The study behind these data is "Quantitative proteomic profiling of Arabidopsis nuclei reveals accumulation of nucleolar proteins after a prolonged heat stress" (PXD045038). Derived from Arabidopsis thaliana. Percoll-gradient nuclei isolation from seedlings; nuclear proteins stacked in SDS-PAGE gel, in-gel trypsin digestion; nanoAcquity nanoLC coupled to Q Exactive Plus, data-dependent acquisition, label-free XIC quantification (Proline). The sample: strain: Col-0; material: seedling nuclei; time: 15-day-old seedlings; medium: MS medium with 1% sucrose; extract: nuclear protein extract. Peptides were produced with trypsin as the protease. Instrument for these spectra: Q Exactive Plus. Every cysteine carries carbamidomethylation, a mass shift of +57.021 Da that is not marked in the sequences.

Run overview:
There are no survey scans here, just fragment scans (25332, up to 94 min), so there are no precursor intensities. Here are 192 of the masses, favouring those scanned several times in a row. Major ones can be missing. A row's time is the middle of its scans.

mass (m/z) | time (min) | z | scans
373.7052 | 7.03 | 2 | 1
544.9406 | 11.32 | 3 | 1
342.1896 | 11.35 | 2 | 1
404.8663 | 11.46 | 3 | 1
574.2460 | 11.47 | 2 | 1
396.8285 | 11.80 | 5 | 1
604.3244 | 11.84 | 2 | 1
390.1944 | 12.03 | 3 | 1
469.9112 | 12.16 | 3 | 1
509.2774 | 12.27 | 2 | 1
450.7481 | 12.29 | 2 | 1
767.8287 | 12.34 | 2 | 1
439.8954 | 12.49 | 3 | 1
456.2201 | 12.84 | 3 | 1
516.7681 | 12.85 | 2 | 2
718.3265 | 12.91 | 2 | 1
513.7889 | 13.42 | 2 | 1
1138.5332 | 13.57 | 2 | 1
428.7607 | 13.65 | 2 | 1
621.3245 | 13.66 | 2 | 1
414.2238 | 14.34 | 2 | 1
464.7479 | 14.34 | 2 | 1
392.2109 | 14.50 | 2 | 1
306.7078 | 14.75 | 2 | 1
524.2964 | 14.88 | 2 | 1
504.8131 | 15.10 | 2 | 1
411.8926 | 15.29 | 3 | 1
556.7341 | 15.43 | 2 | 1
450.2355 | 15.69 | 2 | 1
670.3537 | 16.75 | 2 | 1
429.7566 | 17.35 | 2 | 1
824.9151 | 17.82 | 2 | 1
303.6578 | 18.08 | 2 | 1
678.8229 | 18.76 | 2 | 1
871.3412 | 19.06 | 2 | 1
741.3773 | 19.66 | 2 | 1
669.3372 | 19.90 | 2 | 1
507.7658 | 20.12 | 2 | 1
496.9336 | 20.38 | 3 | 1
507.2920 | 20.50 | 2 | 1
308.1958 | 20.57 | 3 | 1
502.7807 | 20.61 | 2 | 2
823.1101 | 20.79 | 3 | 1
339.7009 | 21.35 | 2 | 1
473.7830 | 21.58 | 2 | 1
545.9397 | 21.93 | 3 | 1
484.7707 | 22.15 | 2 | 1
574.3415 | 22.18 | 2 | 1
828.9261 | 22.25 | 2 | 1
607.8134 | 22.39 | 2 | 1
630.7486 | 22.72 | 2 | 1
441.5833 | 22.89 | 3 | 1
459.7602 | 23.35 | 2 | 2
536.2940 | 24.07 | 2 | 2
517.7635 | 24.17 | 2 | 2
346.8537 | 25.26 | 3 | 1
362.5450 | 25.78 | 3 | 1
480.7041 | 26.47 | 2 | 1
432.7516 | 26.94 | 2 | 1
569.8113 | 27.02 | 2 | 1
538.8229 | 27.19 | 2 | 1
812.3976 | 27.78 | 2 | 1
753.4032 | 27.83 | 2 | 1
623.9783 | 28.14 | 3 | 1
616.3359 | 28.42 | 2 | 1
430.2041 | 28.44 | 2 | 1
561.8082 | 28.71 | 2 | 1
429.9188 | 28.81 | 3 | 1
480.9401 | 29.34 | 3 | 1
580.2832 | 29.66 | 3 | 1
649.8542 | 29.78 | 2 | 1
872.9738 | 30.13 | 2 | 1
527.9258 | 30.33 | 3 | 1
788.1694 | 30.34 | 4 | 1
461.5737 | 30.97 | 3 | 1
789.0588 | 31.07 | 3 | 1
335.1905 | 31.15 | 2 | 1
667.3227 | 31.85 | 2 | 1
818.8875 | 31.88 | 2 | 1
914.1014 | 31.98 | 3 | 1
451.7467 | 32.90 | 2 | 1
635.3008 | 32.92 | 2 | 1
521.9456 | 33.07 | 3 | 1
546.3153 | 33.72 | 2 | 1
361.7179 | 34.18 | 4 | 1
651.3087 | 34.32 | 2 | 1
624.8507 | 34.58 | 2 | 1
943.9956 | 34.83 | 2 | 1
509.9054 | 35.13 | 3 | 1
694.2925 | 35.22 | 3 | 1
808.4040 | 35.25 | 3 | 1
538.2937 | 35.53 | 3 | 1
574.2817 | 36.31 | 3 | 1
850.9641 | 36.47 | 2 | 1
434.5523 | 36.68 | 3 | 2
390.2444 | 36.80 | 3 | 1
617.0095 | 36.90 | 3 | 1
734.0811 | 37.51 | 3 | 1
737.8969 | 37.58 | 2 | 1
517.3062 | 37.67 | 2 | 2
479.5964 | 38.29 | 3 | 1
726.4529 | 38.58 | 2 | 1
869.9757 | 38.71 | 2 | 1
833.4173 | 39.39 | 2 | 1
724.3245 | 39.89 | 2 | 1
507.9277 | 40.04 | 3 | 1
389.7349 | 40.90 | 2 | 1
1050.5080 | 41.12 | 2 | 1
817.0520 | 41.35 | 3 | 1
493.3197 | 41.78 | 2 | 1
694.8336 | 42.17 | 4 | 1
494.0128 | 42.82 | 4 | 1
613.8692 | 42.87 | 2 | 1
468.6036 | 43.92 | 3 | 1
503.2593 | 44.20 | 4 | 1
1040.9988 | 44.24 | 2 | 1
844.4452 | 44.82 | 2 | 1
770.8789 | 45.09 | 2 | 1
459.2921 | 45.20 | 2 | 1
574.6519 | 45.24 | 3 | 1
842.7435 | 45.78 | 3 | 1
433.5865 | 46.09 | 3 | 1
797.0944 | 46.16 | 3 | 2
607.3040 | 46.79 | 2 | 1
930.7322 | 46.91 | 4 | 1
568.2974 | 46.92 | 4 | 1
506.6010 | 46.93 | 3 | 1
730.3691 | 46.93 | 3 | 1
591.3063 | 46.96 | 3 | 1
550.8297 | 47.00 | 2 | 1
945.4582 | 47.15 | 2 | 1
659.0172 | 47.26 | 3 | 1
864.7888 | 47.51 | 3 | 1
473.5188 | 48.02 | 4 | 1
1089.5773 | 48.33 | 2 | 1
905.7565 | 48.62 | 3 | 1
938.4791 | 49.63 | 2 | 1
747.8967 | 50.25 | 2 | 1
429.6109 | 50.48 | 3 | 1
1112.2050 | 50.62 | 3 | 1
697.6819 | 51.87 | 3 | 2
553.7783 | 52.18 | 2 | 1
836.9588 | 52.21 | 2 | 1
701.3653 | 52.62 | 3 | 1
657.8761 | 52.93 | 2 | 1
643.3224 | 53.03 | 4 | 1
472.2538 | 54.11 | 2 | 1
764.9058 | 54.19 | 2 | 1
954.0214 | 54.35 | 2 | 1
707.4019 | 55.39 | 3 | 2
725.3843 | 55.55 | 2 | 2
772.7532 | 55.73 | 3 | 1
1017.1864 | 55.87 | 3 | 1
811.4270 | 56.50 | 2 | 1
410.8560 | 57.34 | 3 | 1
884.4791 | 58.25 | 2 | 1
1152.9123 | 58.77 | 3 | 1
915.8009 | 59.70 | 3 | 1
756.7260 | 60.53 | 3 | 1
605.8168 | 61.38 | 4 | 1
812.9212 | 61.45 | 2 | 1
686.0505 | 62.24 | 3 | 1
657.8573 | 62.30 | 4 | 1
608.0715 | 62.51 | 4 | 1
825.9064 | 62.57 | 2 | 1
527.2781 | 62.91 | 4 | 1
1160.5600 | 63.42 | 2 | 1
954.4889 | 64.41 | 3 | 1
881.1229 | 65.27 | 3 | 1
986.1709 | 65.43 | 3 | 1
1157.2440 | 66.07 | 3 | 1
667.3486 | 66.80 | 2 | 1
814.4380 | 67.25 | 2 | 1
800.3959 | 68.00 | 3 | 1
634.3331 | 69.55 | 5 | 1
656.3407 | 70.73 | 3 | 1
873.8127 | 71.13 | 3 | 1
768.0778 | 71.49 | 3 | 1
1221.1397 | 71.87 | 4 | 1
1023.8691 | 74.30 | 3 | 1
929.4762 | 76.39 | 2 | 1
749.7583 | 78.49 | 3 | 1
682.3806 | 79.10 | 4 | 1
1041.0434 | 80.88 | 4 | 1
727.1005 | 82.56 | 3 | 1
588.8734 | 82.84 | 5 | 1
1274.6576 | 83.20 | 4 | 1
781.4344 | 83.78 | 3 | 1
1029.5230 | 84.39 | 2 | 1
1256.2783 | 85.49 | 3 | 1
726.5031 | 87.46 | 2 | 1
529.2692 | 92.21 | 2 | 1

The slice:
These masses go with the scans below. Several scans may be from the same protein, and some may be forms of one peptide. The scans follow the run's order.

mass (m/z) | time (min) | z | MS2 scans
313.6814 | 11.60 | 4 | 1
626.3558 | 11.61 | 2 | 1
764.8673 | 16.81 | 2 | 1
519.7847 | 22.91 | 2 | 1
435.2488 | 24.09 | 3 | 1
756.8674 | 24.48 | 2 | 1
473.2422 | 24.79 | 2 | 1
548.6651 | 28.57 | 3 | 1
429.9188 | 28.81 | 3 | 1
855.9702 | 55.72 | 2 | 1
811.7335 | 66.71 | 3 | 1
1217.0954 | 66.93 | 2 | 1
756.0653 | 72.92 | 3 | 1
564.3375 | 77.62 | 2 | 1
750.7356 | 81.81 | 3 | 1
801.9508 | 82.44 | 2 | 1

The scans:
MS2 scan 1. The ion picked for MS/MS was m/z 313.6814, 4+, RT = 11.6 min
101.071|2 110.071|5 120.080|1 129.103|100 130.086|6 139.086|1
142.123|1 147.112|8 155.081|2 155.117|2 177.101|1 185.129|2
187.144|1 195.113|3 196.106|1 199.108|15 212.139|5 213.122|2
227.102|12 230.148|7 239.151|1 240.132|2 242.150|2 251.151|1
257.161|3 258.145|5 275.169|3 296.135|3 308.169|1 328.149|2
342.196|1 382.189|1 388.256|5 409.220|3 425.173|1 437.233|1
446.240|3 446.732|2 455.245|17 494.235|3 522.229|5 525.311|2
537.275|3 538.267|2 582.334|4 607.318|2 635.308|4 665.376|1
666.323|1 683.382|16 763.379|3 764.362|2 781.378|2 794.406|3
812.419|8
Proposed peptide: LTKPETGHLQK (99%)
Protein: Large ribosomal subunit protein uL3c (RPL3A, Q9SKX4)
Marked peaks:
* 129.103 = y1-H2O
* 455.245 = y8(2+)
* 683.382 = y6
* 147.112 = y1
* 812.419 = y7
* 130.086 = y1-NH3
* 110.071 = H immonium
* 258.145 = y2-NH3
* 522.229 = int. PETGH
* 388.256 = y3
* 635.308 = int. PETGHL
* 582.334 = y5
* 257.161 = y2-H2O
* 275.169 = y2
* 446.240 = y8-H2O(2+)
* 794.406 = y7-H2O
* 296.135 = int. TGH
* 409.220 = int. TGHL
* 446.732 = y8-NH3(2+)
* 525.311 = y4
* 101.071 = Q immonium
* 328.149 = int. PET
* 308.169 = int. GHL
* 425.173 = int. ETGH
* 665.376 = y6-H2O
* 342.196 = y6(2+)
* 187.144 = a2

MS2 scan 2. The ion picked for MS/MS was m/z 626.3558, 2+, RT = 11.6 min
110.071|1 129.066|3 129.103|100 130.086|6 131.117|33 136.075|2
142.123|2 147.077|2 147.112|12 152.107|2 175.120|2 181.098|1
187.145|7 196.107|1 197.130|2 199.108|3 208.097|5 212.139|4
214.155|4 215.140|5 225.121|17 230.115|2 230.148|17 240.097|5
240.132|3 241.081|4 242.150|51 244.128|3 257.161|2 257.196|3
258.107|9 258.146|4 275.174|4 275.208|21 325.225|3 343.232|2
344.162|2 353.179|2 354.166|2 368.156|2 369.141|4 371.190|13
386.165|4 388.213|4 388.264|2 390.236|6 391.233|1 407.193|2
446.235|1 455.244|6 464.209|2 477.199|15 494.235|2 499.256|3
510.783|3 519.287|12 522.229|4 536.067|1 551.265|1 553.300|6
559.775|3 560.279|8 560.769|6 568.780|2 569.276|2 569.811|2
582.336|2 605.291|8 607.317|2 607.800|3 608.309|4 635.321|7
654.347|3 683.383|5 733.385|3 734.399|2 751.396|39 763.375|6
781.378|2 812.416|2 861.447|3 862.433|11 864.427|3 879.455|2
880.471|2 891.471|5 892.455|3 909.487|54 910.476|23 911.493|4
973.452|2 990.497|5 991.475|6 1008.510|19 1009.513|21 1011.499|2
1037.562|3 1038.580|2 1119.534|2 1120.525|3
Same neutral mass as scan 1, at another charge and at about the same time. Shared peaks include scan 1's y1, y2, y5, y6, y7 and y8(2+).
Proposed peptide: LTKPETGHLQK (99%)
Protein: Large ribosomal subunit protein uL3c (RPL3A, Q9SKX4)
Marked peaks:
* 129.103 = y1-H2O
* 909.487 = y8
* 519.287 = y9(2+)
* 147.112 = y1
* 187.145 = a2
* 455.244 = y8(2+)
* 130.086 = y1-NH3
* 553.300 = b10(2+)
* 683.383 = y6
* 215.140 = b2
* 891.471 = y8-H2O
* 522.229 = int. PETGH
* 258.146 = y2-NH3
* 275.174 = y2
* 892.455 = y8-NH3
* 1037.562 = y9
* 325.225 = b3-H2O
* 510.783 = y9-NH3(2+)
* 582.336 = y5
* 257.161 = y2-H2O
* 812.416 = y7
* 569.811 = y10(2+)
* 197.130 = b2-H2O
* 343.232 = b3
* 110.071 = H immonium
* 446.235 = y8-H2O(2+)

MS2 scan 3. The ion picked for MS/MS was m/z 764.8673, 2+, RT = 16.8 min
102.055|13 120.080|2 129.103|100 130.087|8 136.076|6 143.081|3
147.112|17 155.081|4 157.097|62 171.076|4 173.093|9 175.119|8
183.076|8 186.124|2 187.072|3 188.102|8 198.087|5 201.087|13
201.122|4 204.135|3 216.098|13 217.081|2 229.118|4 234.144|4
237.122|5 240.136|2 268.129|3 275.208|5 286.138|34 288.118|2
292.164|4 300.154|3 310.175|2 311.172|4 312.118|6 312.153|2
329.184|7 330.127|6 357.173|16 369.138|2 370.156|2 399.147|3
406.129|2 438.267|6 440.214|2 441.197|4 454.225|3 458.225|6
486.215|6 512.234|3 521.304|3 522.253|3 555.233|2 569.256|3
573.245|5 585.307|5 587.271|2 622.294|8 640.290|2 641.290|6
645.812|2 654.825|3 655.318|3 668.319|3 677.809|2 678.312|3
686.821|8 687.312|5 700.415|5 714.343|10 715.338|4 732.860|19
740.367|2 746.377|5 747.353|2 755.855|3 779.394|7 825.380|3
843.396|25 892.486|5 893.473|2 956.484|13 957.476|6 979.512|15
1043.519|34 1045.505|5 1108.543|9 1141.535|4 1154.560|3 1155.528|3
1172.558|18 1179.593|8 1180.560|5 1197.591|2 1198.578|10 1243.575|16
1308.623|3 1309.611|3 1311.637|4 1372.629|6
Proposed peptide: GVEAESIEEM(+15.99)YKK (99%)
Protein: Large ribosomal subunit protein uL18y (RPL5B, P49227)
Marked peaks:
* 129.103 = a2
* 157.097 = b2
* 1043.519 = y8
* 286.138 = b3
* 843.396 = y6
* 732.860 = prec-CH4SO(2+)
* 1172.558 = y9
* 147.112 = y1
* 1243.575 = y10
* 357.173 = b4
* 979.512 = y8-CH4SO
* 201.087 = int. EA
* 956.484 = y7
* 102.055 = E immonium
* 714.343 = y5
* 173.093 = int. EA-CO
* 1108.543 = y9-CH4SO
* 622.294 = y10(2+)
* 130.087 = y1-NH3
* 686.821 = y11(2+)
* 183.076 = int. EA-H2O
* 329.184 = a4
* 779.394 = y6-CH4SO
* 312.118 = int. EAE-H2O
* 136.076 = Y immonium
* 1372.629 = y11
* 330.127 = int. EAE
* 438.267 = y3
* 458.225 = a5
* 486.215 = b5
* 585.307 = y4
* 275.208 = y2
* 573.245 = b6
* 292.164 = int. YK
* 229.118 = int. VE
* 201.122 = int. SI
* 1154.560 = y9-H2O
* 1155.528 = y9-NH3
* 522.253 = y8(2+)
* 268.129 = b3-H2O
* 678.312 = y11-NH3(2+)
* 668.319 = b7-H2O
* 1308.623 = y11-CH4SO
* 755.855 = prec-H2O(2+)
* 825.380 = y6-H2O
* 300.154 = int. VEA
* 521.304 = y4-CH4SO
* 217.081 = int. ES
* 555.233 = b6-H2O
* 677.809 = y11-H2O(2+)
* 406.129 = int. EEM(+15.99)
* 288.118 = int. AES

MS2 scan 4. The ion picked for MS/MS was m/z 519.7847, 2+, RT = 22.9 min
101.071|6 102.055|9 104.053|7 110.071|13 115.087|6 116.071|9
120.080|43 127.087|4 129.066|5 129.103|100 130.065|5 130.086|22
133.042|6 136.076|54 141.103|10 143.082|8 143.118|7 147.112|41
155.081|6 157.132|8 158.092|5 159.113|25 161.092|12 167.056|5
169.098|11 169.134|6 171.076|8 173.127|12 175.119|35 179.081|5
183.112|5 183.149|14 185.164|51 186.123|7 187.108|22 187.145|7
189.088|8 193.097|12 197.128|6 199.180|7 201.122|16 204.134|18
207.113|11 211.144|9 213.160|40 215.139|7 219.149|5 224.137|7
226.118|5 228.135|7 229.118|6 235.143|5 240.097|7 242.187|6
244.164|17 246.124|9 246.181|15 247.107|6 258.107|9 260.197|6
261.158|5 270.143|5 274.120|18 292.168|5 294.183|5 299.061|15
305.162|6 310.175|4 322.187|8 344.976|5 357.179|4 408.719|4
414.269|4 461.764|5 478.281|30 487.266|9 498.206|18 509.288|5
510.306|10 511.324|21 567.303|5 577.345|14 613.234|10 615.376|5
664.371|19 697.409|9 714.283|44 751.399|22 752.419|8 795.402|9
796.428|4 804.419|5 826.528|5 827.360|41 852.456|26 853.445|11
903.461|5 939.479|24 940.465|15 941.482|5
Proposed peptide: VSTSSVGVFR (99%)
Protein: At5g55210 (MCO15.16, Q9FLP2)
Marked peaks:
* 120.080 = F immonium
* 175.119 = y1
* 478.281 = y4
* 852.456 = y8
* 159.113 = a2
* 939.479 = y9
* 187.108 = b2
* 751.399 = y7
* 664.371 = y6
* 577.345 = y5
* 169.098 = b2-H2O
* 322.187 = y2
* 305.162 = y2-NH3
* 158.092 = y1-NH3
* 270.143 = b3-H2O
* 357.179 = b4-H2O

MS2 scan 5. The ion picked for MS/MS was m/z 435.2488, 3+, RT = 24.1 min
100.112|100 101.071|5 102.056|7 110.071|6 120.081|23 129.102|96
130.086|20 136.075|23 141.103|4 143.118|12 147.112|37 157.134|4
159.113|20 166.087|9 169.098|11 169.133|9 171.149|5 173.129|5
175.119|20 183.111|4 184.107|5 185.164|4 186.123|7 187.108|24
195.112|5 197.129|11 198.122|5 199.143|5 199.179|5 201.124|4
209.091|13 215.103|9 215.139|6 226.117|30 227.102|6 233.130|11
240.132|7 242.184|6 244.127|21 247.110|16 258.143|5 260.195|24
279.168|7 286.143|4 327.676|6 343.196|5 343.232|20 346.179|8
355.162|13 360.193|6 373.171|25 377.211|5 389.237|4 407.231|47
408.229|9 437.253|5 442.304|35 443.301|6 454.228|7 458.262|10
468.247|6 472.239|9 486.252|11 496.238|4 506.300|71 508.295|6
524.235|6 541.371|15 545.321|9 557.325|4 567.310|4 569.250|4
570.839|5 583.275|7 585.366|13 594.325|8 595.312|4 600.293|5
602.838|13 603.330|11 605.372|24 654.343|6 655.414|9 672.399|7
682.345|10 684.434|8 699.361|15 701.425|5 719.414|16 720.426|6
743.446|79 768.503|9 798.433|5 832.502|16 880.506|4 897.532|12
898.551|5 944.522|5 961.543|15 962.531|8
Proposed peptide: VDKELNVVM(+15.99)IK (99%)
Protein: Large ribosomal subunit protein uL3c (RPL3A, Q9SKX4)
Marked peaks:
* 129.102 = y1-H2O
* 506.300 = y4
* 407.231 = y3
* 147.112 = y1
* 442.304 = y4-CH4SO
* 373.171 = int. DKE
* 187.108 = a2
* 605.372 = y5
* 260.195 = y2
* 130.086 = y1-NH3
* 343.232 = y3-CH4SO
* 832.502 = y7
* 719.414 = y6
* 699.361 = b6
* 541.371 = y5-CH4SO
* 961.543 = y8
* 355.162 = int. DKE-H2O
* 602.838 = y10(2+)
* 897.532 = y8-CH4SO
* 486.252 = int. DKEL
* 682.345 = b6-NH3
* 655.414 = y6-CH4SO
* 215.103 = b2
* 472.239 = b4
* 545.321 = y9(2+)
* 346.179 = int. VVM(+15.99)
* 594.325 = y10-NH3(2+)
* 454.228 = b4-H2O
* 102.056 = E immonium
* 242.184 = y2-H2O
* 360.193 = int. VM(+15.99)I
* 343.196 = b3
* 944.522 = y8-NH3
* 798.433 = b7
* 567.310 = b5-H2O

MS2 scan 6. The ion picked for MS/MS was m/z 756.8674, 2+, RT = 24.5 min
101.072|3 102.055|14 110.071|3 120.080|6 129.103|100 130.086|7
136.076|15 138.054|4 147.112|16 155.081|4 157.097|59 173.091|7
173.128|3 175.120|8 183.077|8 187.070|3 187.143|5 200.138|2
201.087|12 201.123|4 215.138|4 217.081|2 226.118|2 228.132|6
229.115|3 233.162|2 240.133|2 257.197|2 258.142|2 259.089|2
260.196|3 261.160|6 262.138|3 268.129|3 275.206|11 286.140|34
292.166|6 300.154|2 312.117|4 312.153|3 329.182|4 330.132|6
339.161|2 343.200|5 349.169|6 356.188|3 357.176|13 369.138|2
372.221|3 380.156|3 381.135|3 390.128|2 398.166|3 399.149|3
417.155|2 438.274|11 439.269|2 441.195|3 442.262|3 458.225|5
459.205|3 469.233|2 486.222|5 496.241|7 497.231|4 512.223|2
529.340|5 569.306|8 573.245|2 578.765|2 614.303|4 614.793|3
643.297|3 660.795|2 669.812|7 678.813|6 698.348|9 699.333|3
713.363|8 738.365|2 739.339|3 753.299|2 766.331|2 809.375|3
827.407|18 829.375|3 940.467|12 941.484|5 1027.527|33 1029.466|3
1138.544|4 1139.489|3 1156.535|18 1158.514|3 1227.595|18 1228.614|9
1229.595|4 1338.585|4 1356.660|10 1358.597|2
Relative to scan 3, the neutral mass is about 16.00 Da lighter. Recurring here: scan 3's b2, b3, b4, b5, b6, y1, y2 and y3. Moved by the same mass: scan 3's y4 to 569.306, y5 to 698.348, y6 to 827.407, y7 to 940.467, y8 to 1027.527.
Proposed peptide: GVEAESIEEMYKK (99%)
Protein: Large ribosomal subunit protein uL18y (RPL5B, P49227)
Marked peaks:
* 129.103 = a2
* 157.097 = b2
* 286.140 = b3
* 1027.527 = y8
* 1156.535 = y9
* 1227.595 = y10
* 827.407 = y6
* 147.112 = y1
* 136.076 = Y immonium
* 102.055 = E immonium
* 357.176 = b4
* 940.467 = y7
* 201.087 = int. EA
* 275.206 = y2
* 438.274 = y3
* 1356.660 = y11
* 698.348 = y5
* 569.306 = y4
* 183.077 = int. EA-H2O
* 669.812 = y11-H2O(2+)
* 130.086 = y1-NH3
* 173.091 = int. EA-CO
* 678.813 = y11(2+)
* 292.166 = int. YK
* 330.132 = int. EAE
* 486.222 = b5
* 458.225 = a5
* 312.117 = int. EAE-H2O
* 1138.544 = y9-H2O
* 329.182 = a4
* 614.303 = y10(2+)
* 201.123 = int. SI
* 173.128 = int. SI-CO
* 809.375 = y6-H2O
* 459.205 = int. ESIE
* 268.129 = b3-H2O
* 217.081 = int. ES
* 258.142 = a3
* 300.154 = int. VEA
* 339.161 = b4-H2O
* 573.245 = b6
* 257.197 = y2-H2O

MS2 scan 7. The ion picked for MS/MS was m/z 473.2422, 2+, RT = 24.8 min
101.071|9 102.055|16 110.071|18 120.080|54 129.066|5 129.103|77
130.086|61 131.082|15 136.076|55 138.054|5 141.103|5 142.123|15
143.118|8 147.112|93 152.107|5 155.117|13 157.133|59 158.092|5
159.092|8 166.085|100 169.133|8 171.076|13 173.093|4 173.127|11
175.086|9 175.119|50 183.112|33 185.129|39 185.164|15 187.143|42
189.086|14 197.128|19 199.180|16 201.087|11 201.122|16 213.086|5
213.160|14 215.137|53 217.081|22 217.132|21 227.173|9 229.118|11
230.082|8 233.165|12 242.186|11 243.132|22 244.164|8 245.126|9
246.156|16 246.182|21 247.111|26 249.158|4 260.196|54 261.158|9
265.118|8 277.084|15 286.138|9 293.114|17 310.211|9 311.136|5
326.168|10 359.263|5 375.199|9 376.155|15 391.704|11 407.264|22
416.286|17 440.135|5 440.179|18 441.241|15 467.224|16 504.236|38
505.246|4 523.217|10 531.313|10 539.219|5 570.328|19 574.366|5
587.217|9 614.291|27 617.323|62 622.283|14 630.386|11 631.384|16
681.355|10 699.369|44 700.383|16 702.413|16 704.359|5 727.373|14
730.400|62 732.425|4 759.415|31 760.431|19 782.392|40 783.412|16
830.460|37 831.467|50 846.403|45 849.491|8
Proposed peptide: VM(+15.99)EYFIK (99%)
Protein: Heat shock 70 kDa protein BIP1 (BIP1, Q9LKR3)
Marked peaks:
* 147.112 = y1
* 129.103 = y1-H2O
* 130.086 = y1-NH3
* 136.076 = Y immonium
* 120.080 = F immonium
* 260.196 = y2
* 846.403 = y6
* 699.369 = y5
* 183.112 = b2-CH4SO
* 247.111 = b2
* 407.264 = y3
* 570.328 = y4
* 440.179 = int. EYF
* 102.055 = E immonium
* 376.155 = b3
* 441.241 = prec-CH4SO(2+)
* 622.283 = b5-CH4SO
* 242.186 = y2-H2O
* 681.355 = y5-H2O
* 587.217 = int. M(+15.99)EYF
* 539.219 = b4

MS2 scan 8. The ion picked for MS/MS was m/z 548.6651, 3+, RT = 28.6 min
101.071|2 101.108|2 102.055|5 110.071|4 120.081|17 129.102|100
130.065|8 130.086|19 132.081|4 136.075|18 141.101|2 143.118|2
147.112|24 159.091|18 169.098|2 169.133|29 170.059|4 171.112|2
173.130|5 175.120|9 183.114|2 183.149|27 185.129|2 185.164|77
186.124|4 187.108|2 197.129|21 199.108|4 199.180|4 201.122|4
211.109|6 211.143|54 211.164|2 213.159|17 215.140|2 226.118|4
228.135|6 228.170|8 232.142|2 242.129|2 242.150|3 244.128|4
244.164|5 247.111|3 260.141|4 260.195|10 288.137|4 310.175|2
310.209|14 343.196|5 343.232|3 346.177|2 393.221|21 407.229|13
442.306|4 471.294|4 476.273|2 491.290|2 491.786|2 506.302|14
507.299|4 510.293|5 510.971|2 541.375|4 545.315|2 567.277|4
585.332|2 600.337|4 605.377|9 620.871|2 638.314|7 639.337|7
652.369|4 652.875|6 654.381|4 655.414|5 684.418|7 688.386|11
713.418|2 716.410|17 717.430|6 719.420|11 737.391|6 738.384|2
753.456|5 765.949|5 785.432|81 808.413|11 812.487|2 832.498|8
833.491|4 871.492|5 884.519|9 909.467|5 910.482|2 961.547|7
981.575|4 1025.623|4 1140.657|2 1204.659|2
Compared with scan 5, this peptide measures about 340.25 Da heavier. The peaks in common include that scan's y2, y3, y4, y5, y6, y7, y8 and y9(2+). Shifted by that mass: that scan's b4 to 812.487 (b7 here).
Proposed peptide: IVKVDKELNVVM(+15.99)IK (99%)
Protein: Large ribosomal subunit protein uL3c (RPL3A, Q9SKX4)
Marked peaks:
* 129.102 = y1-H2O
* 185.164 = a2
* 147.112 = y1
* 130.086 = y1-NH3
* 213.159 = b2
* 716.410 = y12(2+)
* 506.302 = y4
* 407.229 = y3
* 719.420 = y6
* 260.195 = y2
* 605.377 = y5
* 832.498 = y7
* 684.418 = y12-CH4SO(2+)
* 961.547 = y8
* 652.875 = y11(2+) M+1
* 655.414 = y6-CH4SO
* 343.196 = int. KVD
* 765.949 = y13(2+)
* 102.055 = E immonium
* 471.294 = int. KVDK
* 652.369 = y11(2+)
* 343.232 = y3-CH4SO
* 1204.659 = y10
* 812.487 = b7
* 510.971 = y13(3+)
* 1140.657 = y10-CH4SO
* 101.108 = K immonium
* 346.177 = int. VVM(+15.99)
* 545.315 = y9(2+)

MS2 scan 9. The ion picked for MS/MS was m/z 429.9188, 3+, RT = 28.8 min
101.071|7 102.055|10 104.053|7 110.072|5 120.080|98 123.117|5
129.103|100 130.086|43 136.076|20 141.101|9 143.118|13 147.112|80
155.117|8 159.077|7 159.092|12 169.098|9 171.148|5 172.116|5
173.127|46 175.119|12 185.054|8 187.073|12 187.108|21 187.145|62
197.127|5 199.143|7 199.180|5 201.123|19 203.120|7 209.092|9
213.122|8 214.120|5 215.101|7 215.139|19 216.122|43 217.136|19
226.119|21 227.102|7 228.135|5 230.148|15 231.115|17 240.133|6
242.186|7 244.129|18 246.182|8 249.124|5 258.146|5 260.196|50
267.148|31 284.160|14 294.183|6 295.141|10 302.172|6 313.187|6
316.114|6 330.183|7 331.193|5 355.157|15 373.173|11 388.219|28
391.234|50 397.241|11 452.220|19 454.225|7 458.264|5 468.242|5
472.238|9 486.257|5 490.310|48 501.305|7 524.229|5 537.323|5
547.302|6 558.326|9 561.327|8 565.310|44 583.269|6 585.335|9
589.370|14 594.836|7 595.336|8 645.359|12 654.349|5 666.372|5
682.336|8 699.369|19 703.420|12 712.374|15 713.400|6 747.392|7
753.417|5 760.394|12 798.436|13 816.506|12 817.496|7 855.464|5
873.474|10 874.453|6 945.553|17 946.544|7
Compared with scan 5, this peptide measures about 15.99 Da lighter. Shared peaks include scan 5's b2, b4, b6, b7, y1 and y2. Moved by the same mass: that scan's y3 to 391.234, y4 to 490.310, y5 to 589.370, y6 to 703.420, y7 to 816.506.
Proposed peptide: VDKELNVVMIK (99%)
Protein: Large ribosomal subunit protein uL3c (RPL3A, Q9SKX4)
Marked peaks:
* 129.103 = y1-H2O
* 147.112 = y1
* 260.196 = y2
* 391.234 = y3
* 490.310 = y4
* 130.086 = y1-NH3
* 187.108 = a2
* 699.369 = b6
* 945.553 = y8
* 589.370 = y5
* 284.160 = b5-H2O(2+)
* 798.436 = b7
* 816.506 = y7
* 703.420 = y6
* 373.173 = int. DKE
* 102.055 = E immonium
* 472.238 = b4
* 585.335 = b5
* 682.336 = b6-NH3
* 595.336 = y10(2+) M+1
* 215.101 = b2
* 242.186 = y2-H2O
* 330.183 = int. VVM
* 454.225 = b4-H2O
* 104.053 = M immonium
* 594.836 = y10(2+)
* 313.187 = int. NVV
* 486.257 = int. DKEL
* 537.323 = y9(2+)

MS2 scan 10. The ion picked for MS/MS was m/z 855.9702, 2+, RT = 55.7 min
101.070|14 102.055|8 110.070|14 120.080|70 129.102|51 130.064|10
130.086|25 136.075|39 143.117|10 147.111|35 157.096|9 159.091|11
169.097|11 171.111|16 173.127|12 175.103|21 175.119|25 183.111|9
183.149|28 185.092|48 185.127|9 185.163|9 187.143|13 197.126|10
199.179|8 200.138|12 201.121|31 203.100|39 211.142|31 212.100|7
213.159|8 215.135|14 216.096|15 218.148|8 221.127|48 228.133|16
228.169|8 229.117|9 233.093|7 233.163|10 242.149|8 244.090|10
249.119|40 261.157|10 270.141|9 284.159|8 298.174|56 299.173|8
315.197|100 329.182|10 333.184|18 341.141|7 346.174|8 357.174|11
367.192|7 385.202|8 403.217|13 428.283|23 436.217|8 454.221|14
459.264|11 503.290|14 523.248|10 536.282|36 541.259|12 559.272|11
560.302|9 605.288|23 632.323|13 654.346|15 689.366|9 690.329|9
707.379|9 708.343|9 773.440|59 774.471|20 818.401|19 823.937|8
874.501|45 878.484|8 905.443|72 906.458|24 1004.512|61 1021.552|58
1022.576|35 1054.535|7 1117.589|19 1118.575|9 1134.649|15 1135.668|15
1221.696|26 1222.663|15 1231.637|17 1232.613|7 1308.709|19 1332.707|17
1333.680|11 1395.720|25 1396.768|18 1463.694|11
Proposed peptide: TTLSSSLFTPTFLPAK (99%)
Protein: Large ribosomal subunit protein uL3c (RPL3A, Q9SKX4)
Marked peaks:
* 315.197 = y3
* 120.080 = F immonium
* 773.440 = y7
* 1021.552 = y9
* 298.174 = b3-H2O
* 129.102 = y1-H2O
* 185.092 = b2-H2O
* 874.501 = y8
* 203.100 = b2
* 147.111 = y1
* 201.121 = y2-NH3
* 1221.696 = y11
* 1395.720 = y13
* 130.086 = y1-NH3
* 428.283 = y4
* 175.103 = a2
* 1308.709 = y12
* 1134.649 = y10
* 403.217 = b4
* 200.138 = y2-H2O
* 559.272 = b6-H2O
* 689.366 = y13-H2O(2+)
* 1118.575 = b11-H2O
* 385.202 = b4-H2O
* 218.148 = y2
* 346.174 = int. FTP
Apparently also in the isolation window: TFMTNLVSWEAVSAR (2+, m/z 856.43): y1 175.119, b2 249.119, y3 333.184, y5 503.290, y8 905.443, y9 1004.512, y10 1117.589, y11 1231.637

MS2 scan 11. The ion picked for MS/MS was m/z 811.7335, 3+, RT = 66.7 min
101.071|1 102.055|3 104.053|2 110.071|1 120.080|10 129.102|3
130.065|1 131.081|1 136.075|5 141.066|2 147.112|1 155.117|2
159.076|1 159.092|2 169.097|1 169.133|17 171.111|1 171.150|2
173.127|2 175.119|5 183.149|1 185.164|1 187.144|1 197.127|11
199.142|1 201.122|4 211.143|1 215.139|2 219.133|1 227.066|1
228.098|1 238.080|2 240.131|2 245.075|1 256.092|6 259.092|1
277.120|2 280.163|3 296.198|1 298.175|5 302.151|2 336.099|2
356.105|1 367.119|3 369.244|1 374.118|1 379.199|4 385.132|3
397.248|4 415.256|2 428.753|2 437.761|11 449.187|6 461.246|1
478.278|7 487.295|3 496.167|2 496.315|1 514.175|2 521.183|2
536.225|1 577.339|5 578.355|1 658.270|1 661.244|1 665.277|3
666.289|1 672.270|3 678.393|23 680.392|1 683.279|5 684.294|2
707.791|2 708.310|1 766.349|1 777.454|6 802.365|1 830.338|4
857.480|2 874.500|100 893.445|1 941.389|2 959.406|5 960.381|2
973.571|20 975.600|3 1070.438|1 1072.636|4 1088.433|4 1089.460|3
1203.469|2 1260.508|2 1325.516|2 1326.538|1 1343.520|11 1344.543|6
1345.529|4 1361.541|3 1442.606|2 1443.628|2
Proposed peptide: LGMM(+15.99)SFFEEDGTVVPVTVVGFR (90%); LGM(+15.99)MSFFEEDGTVVPVTVVGFR (10%)
Protein: Large ribosomal subunit protein uL3c (RPL3A, Q9SKX4)
Marked peaks, taking the likeliest candidate:
* 874.500 = y8
* 678.393 = y6
* 973.571 = y9
* 169.133 = int. VP-CO
* 437.761 = y8(2+)
* 197.127 = int. VP
* 1343.520 = b12-H2O
* 120.080 = F immonium
* 478.278 = y4
* 449.187 = b4
* 777.454 = y7
* 175.119 = y1
* 298.175 = int. PVT
* 577.339 = y5
* 959.406 = b8
* 683.279 = b6
* 1072.636 = y10
* 1088.433 = b9
* 201.122 = int. TV
* 280.163 = int. PVT-H2O
* 665.277 = b6-H2O
* 1361.541 = b12
* 102.055 = E immonium
* 487.295 = y9(2+)
* 428.753 = y8-H2O(2+)
* 104.053 = M immonium
* 302.151 = b3
* 171.150 = int. VV-CO
* 1203.469 = b10
* 857.480 = y8-NH3
* 173.127 = int. TV-CO
* 1442.606 = b13-H2O
* 277.120 = int. FE
* 941.389 = b8-H2O
* 1260.508 = b11
* 141.066 = int. GT-H2O
* 259.092 = int. EE
* 578.355 = y11-H2O(2+)
* 199.142 = int. VV
* 496.315 = int. PVTVV
* 536.225 = b5
* 227.066 = int. ED-H2O
* 245.075 = int. ED
* 374.118 = int. EED
* 131.081 = int. GT-CO
* 1070.438 = b9-H2O
* 171.111 = b2
* 159.076 = int. GT
* 296.198 = int. VVP
* 461.246 = y4-NH3

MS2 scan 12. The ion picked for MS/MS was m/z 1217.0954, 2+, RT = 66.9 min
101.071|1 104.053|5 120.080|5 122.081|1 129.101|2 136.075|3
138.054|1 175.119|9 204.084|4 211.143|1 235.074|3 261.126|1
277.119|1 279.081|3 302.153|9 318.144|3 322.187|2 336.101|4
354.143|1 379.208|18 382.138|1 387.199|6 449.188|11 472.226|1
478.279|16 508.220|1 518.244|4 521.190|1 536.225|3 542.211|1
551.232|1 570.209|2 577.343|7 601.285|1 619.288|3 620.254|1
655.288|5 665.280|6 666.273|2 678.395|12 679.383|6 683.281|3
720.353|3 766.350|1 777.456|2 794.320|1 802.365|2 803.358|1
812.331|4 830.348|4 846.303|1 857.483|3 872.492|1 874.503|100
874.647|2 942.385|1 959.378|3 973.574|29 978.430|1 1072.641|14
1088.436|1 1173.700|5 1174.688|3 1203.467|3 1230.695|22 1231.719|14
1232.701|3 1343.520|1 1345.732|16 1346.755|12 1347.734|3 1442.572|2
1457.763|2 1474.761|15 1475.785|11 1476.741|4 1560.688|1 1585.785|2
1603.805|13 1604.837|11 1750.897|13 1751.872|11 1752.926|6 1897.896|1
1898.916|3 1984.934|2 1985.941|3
Same neutral mass as scan 11, at another charge and at about the same time. Shared peaks include scan 11's y1, y4, y5, y6, y7, y8, y9 and y10.
Proposed peptide: LGMM(+15.99)SFFEEDGTVVPVTVVGFR (80%); LGM(+15.99)MSFFEEDGTVVPVTVVGFR (20%)
Protein: Large ribosomal subunit protein uL3c (RPL3A, Q9SKX4)
Marked peaks, taking the likeliest candidate:
* 874.503 = y8
* 973.574 = y9
* 379.208 = y3
* 1345.732 = y13
* 478.279 = y4
* 1474.761 = y14
* 1072.641 = y10
* 1603.805 = y15
* 1750.897 = y16
* 678.395 = y6
* 449.188 = b4
* 175.119 = y1
* 302.153 = b3
* 577.343 = y5
* 665.280 = b6-H2O
* 1173.700 = y11
* 655.288 = a6
* 120.080 = F immonium
* 104.053 = M immonium
* 336.101 = int. GMM(+15.99)
* 830.348 = b7
* 812.331 = b7-H2O
* 619.288 = b6-CH4SO
* 235.074 = int. M(+15.99)S
* 279.081 = int. MM(+15.99)
* 1203.467 = b10
* 683.281 = b6
* 857.483 = y8-NH3
* 536.225 = b5
* 1442.572 = b13-H2O
* 777.456 = y7
* 1457.763 = y14-NH3
* 322.187 = y2
* 382.138 = int. M(+15.99)SF
* 1088.436 = b9
* 521.190 = int. FEED
* 1343.520 = b12-H2O
* 277.119 = int. FE
* 508.220 = a5

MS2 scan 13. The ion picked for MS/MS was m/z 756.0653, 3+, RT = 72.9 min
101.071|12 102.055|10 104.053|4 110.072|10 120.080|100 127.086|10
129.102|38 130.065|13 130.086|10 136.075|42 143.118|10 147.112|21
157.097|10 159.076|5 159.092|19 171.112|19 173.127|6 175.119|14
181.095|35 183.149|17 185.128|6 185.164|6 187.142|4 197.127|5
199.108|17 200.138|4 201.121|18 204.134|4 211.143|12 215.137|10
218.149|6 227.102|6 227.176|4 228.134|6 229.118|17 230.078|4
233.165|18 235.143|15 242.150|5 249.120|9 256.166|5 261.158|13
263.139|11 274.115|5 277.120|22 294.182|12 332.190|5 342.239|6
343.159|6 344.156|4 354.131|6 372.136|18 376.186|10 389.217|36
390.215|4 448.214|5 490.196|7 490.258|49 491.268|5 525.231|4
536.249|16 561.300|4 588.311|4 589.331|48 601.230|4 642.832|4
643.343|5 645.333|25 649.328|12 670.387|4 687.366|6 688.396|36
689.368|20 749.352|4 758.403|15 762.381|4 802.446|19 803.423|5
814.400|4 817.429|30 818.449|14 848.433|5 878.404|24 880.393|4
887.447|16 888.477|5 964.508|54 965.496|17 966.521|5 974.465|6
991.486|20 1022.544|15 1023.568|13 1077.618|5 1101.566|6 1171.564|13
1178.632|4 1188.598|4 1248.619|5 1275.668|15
Proposed peptide: LFQM(+15.99)INDLPTIFEVVTGNAK (99%)
Protein: PHD finger protein ALFIN-LIKE 7 (AL7, Q8LA16)
Marked peaks:
* 120.080 = F immonium
* 964.508 = y9
* 490.258 = y5
* 589.331 = y6
* 129.102 = y1-H2O
* 389.217 = b3
* 688.396 = y7
* 181.095 = int. PT-H2O
* 817.429 = y8
* 878.404 = b7
* 147.112 = y1
* 991.486 = b8
* 171.112 = int. PT-CO
* 233.165 = a2
* 201.121 = y2-NH3
* 229.118 = int. DL
* 199.108 = int. PT
* 183.149 = int. LP-CO
* 536.249 = b4
* 1275.668 = y12
* 261.158 = b2
* 1171.564 = b10-H2O
* 649.328 = b5
* 211.143 = int. LP
* 101.071 = Q immonium
* 102.055 = E immonium
* 130.086 = y1-NH3
* 376.186 = int. FEV
* 215.137 = int. TI
* 490.196 = int. M(+15.99)IND
* 218.149 = y2
* 228.134 = int. IN
* 343.159 = int. IND
* 974.465 = b8-NH3
* 687.366 = int. PTIFEV
* 197.127 = int. TI-H2O
* 159.076 = int. TG
* 332.190 = y3
* 814.400 = b7-CH4SO
* 1178.632 = y11
* 104.053 = M immonium
* 187.142 = int. TI-CO
* 670.387 = y7-H2O
* 200.138 = y2-H2O
* 344.156 = int. TGNA

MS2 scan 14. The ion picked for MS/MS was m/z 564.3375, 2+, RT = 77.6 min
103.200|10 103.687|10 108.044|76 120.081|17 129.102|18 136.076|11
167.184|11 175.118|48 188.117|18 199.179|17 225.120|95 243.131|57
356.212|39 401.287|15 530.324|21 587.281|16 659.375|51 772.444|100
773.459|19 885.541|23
Proposed peptide: (+42.01)-SLLLEEIIR (99%)
Protein: Lecithin-cholesterol acyltransferase-like 4 (LCAT4, Q71N54)
Marked peaks:
* 772.444 = y6
* 225.120 = b2-H2O
* 243.131 = b2
* 659.375 = y5
* 175.118 = y1
* 356.212 = b3
* 885.541 = y7
* 530.324 = y4
* 401.287 = y3

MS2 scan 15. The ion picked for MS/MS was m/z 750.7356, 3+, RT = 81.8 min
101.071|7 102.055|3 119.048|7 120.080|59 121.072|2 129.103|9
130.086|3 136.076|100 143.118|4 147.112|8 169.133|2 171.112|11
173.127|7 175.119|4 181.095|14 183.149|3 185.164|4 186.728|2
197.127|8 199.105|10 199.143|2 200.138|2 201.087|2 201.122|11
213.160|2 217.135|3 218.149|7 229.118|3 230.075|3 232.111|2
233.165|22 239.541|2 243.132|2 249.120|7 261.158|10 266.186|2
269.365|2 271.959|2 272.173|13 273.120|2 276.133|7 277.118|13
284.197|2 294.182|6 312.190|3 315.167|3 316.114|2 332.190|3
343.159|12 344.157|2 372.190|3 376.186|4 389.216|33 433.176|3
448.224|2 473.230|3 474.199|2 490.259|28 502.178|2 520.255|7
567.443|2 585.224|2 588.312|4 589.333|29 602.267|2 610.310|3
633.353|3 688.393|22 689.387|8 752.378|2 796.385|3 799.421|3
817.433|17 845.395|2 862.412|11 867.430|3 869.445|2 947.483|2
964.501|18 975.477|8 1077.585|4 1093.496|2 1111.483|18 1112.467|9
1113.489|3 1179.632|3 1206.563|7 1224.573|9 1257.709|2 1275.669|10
Relative to scan 13, the neutral mass is about 15.99 Da lighter. Shared peaks include that scan's y2, y3, y5, y6, y7, y8, y9 and y12. Shifted by that mass: scan 13's b4 to 520.255, b7 to 862.412, b8 to 975.477.
Proposed peptide: LFQMINDLPTIFEVVTGNAK (99%)
Protein: PHD finger protein ALFIN-LIKE 7 (AL7, Q8LA16)
Marked peaks:
* 120.080 = F immonium
* 389.216 = b3
* 589.333 = y6
* 490.259 = y5
* 233.165 = a2
* 688.393 = y7
* 964.501 = y9
* 817.433 = y8
* 181.095 = int. PT-H2O
* 277.118 = int. FE
* 343.159 = int. IND
* 171.112 = int. PT-CO
* 862.412 = b7
* 201.122 = y2-NH3
* 261.158 = b2
* 1275.669 = y12
* 199.105 = int. PT
* 129.103 = y1-H2O
* 147.112 = y1
* 975.477 = b8
* 218.149 = y2
* 101.071 = Q immonium
* 276.133 = int. FQ
* 520.255 = b4
* 249.120 = int. FE-CO
* 376.186 = int. FEV
* 1077.585 = y10
* 230.075 = int. ND
* 372.190 = b3-NH3
* 312.190 = int. LPT
* 332.190 = y3
* 102.055 = E immonium
* 315.167 = y3-NH3
* 799.421 = y8-H2O
* 229.118 = int. DL
* 130.086 = y1-NH3
* 473.230 = y5-NH3
* 344.157 = int. TGNA
* 474.199 = int. MIND
* 273.120 = int. TGN
* 947.483 = y9-NH3
* 199.143 = int. VV
* 200.138 = y2-H2O

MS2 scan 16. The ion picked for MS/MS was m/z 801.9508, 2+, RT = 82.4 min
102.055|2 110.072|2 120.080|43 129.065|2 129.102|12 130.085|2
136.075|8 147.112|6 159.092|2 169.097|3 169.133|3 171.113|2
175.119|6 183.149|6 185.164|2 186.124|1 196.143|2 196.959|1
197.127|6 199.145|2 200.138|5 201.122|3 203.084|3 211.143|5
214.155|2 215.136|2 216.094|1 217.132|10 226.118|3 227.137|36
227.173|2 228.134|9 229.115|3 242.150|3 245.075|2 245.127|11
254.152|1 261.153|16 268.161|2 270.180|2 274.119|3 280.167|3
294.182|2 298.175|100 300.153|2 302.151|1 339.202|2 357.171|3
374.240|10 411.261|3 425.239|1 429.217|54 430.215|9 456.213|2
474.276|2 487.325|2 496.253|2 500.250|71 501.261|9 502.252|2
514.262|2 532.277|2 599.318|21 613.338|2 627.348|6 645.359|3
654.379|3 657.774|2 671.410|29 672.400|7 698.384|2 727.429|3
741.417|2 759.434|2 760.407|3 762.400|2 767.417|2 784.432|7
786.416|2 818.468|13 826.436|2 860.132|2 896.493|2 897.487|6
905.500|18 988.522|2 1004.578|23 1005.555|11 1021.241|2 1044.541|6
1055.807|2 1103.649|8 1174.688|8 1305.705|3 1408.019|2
Proposed peptide: (+42.01)-AIAMAVVSFPSLLNK (99%)
Protein: Large ribosomal subunit protein uL3c (RPL3A, Q9SKX4)
Marked peaks:
* 298.175 = b3
* 500.250 = b5
* 429.217 = b4
* 120.080 = F immonium
* 227.137 = b2
* 671.410 = y6
* 1004.578 = y9
* 599.318 = b6
* 905.500 = y8
* 261.153 = y2
* 818.468 = y7
* 129.102 = y1-H2O
* 245.127 = int. FP
* 374.240 = y3
* 217.132 = int. FP-CO
* 228.134 = int. LN
* 1174.688 = y11
* 1103.649 = y10
* 147.112 = y1
* 200.138 = int. LN-CO
* 201.122 = int. SL
* 280.167 = b3-H2O
* 1305.705 = y12
* 203.084 = int. AM
* 274.119 = int. AMA
* 654.379 = y6-NH3
* 227.173 = int. LL
* 767.417 = b8-H2O
* 199.145 = a2
* 270.180 = a3
* 698.384 = b7
* 171.113 = int. AV
* 130.085 = y1-NH3
* 487.325 = y4
* 302.151 = int. MAV

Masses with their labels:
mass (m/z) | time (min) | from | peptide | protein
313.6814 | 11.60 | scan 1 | LTKPETGHLQK | RPL3A
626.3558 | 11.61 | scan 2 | LTKPETGHLQK | RPL3A
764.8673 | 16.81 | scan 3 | GVEAESIEEM(+15.99)YKK | RPL5B
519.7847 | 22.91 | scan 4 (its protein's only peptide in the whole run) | VSTSSVGVFR | MCO15.16 (rests on one peptide)
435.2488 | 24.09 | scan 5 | VDKELNVVM(+15.99)IK | RPL3A
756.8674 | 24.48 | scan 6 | GVEAESIEEMYKK | RPL5B
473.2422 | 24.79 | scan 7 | VM(+15.99)EYFIK | BIP1
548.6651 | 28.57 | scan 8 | IVKVDKELNVVM(+15.99)IK | RPL3A
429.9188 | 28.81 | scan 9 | VDKELNVVMIK | RPL3A
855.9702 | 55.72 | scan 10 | TTLSSSLFTPTFLPAK | RPL3A
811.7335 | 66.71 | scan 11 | LGMM(+15.99)SFFEEDGTVVPVTVVGFR (site uncertain) | RPL3A
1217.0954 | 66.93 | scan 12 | LGMM(+15.99)SFFEEDGTVVPVTVVGFR (site uncertain) | RPL3A
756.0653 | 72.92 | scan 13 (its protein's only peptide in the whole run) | LFQM(+15.99)INDLPTIFEVVTGNAK | AL7 (rests on one peptide)
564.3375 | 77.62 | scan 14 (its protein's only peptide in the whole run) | (+42.01)-SLLLEEIIR | LCAT4 (rests on one peptide)
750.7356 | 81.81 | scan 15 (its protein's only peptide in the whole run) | LFQMINDLPTIFEVVTGNAK | AL7 (rests on one peptide)
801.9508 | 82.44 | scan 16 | (+42.01)-AIAMAVVSFPSLLNK | RPL3A

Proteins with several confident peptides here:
- Scans 1, 2, 5, 8, 9, 10, 11, 12 and 16: 6 peptides of Large ribosomal subunit protein uL3c (RPL3A, Q9SKX4). These scans cover residues 2-32, 63-84, 115-125 and 232-245 of its 271 residues.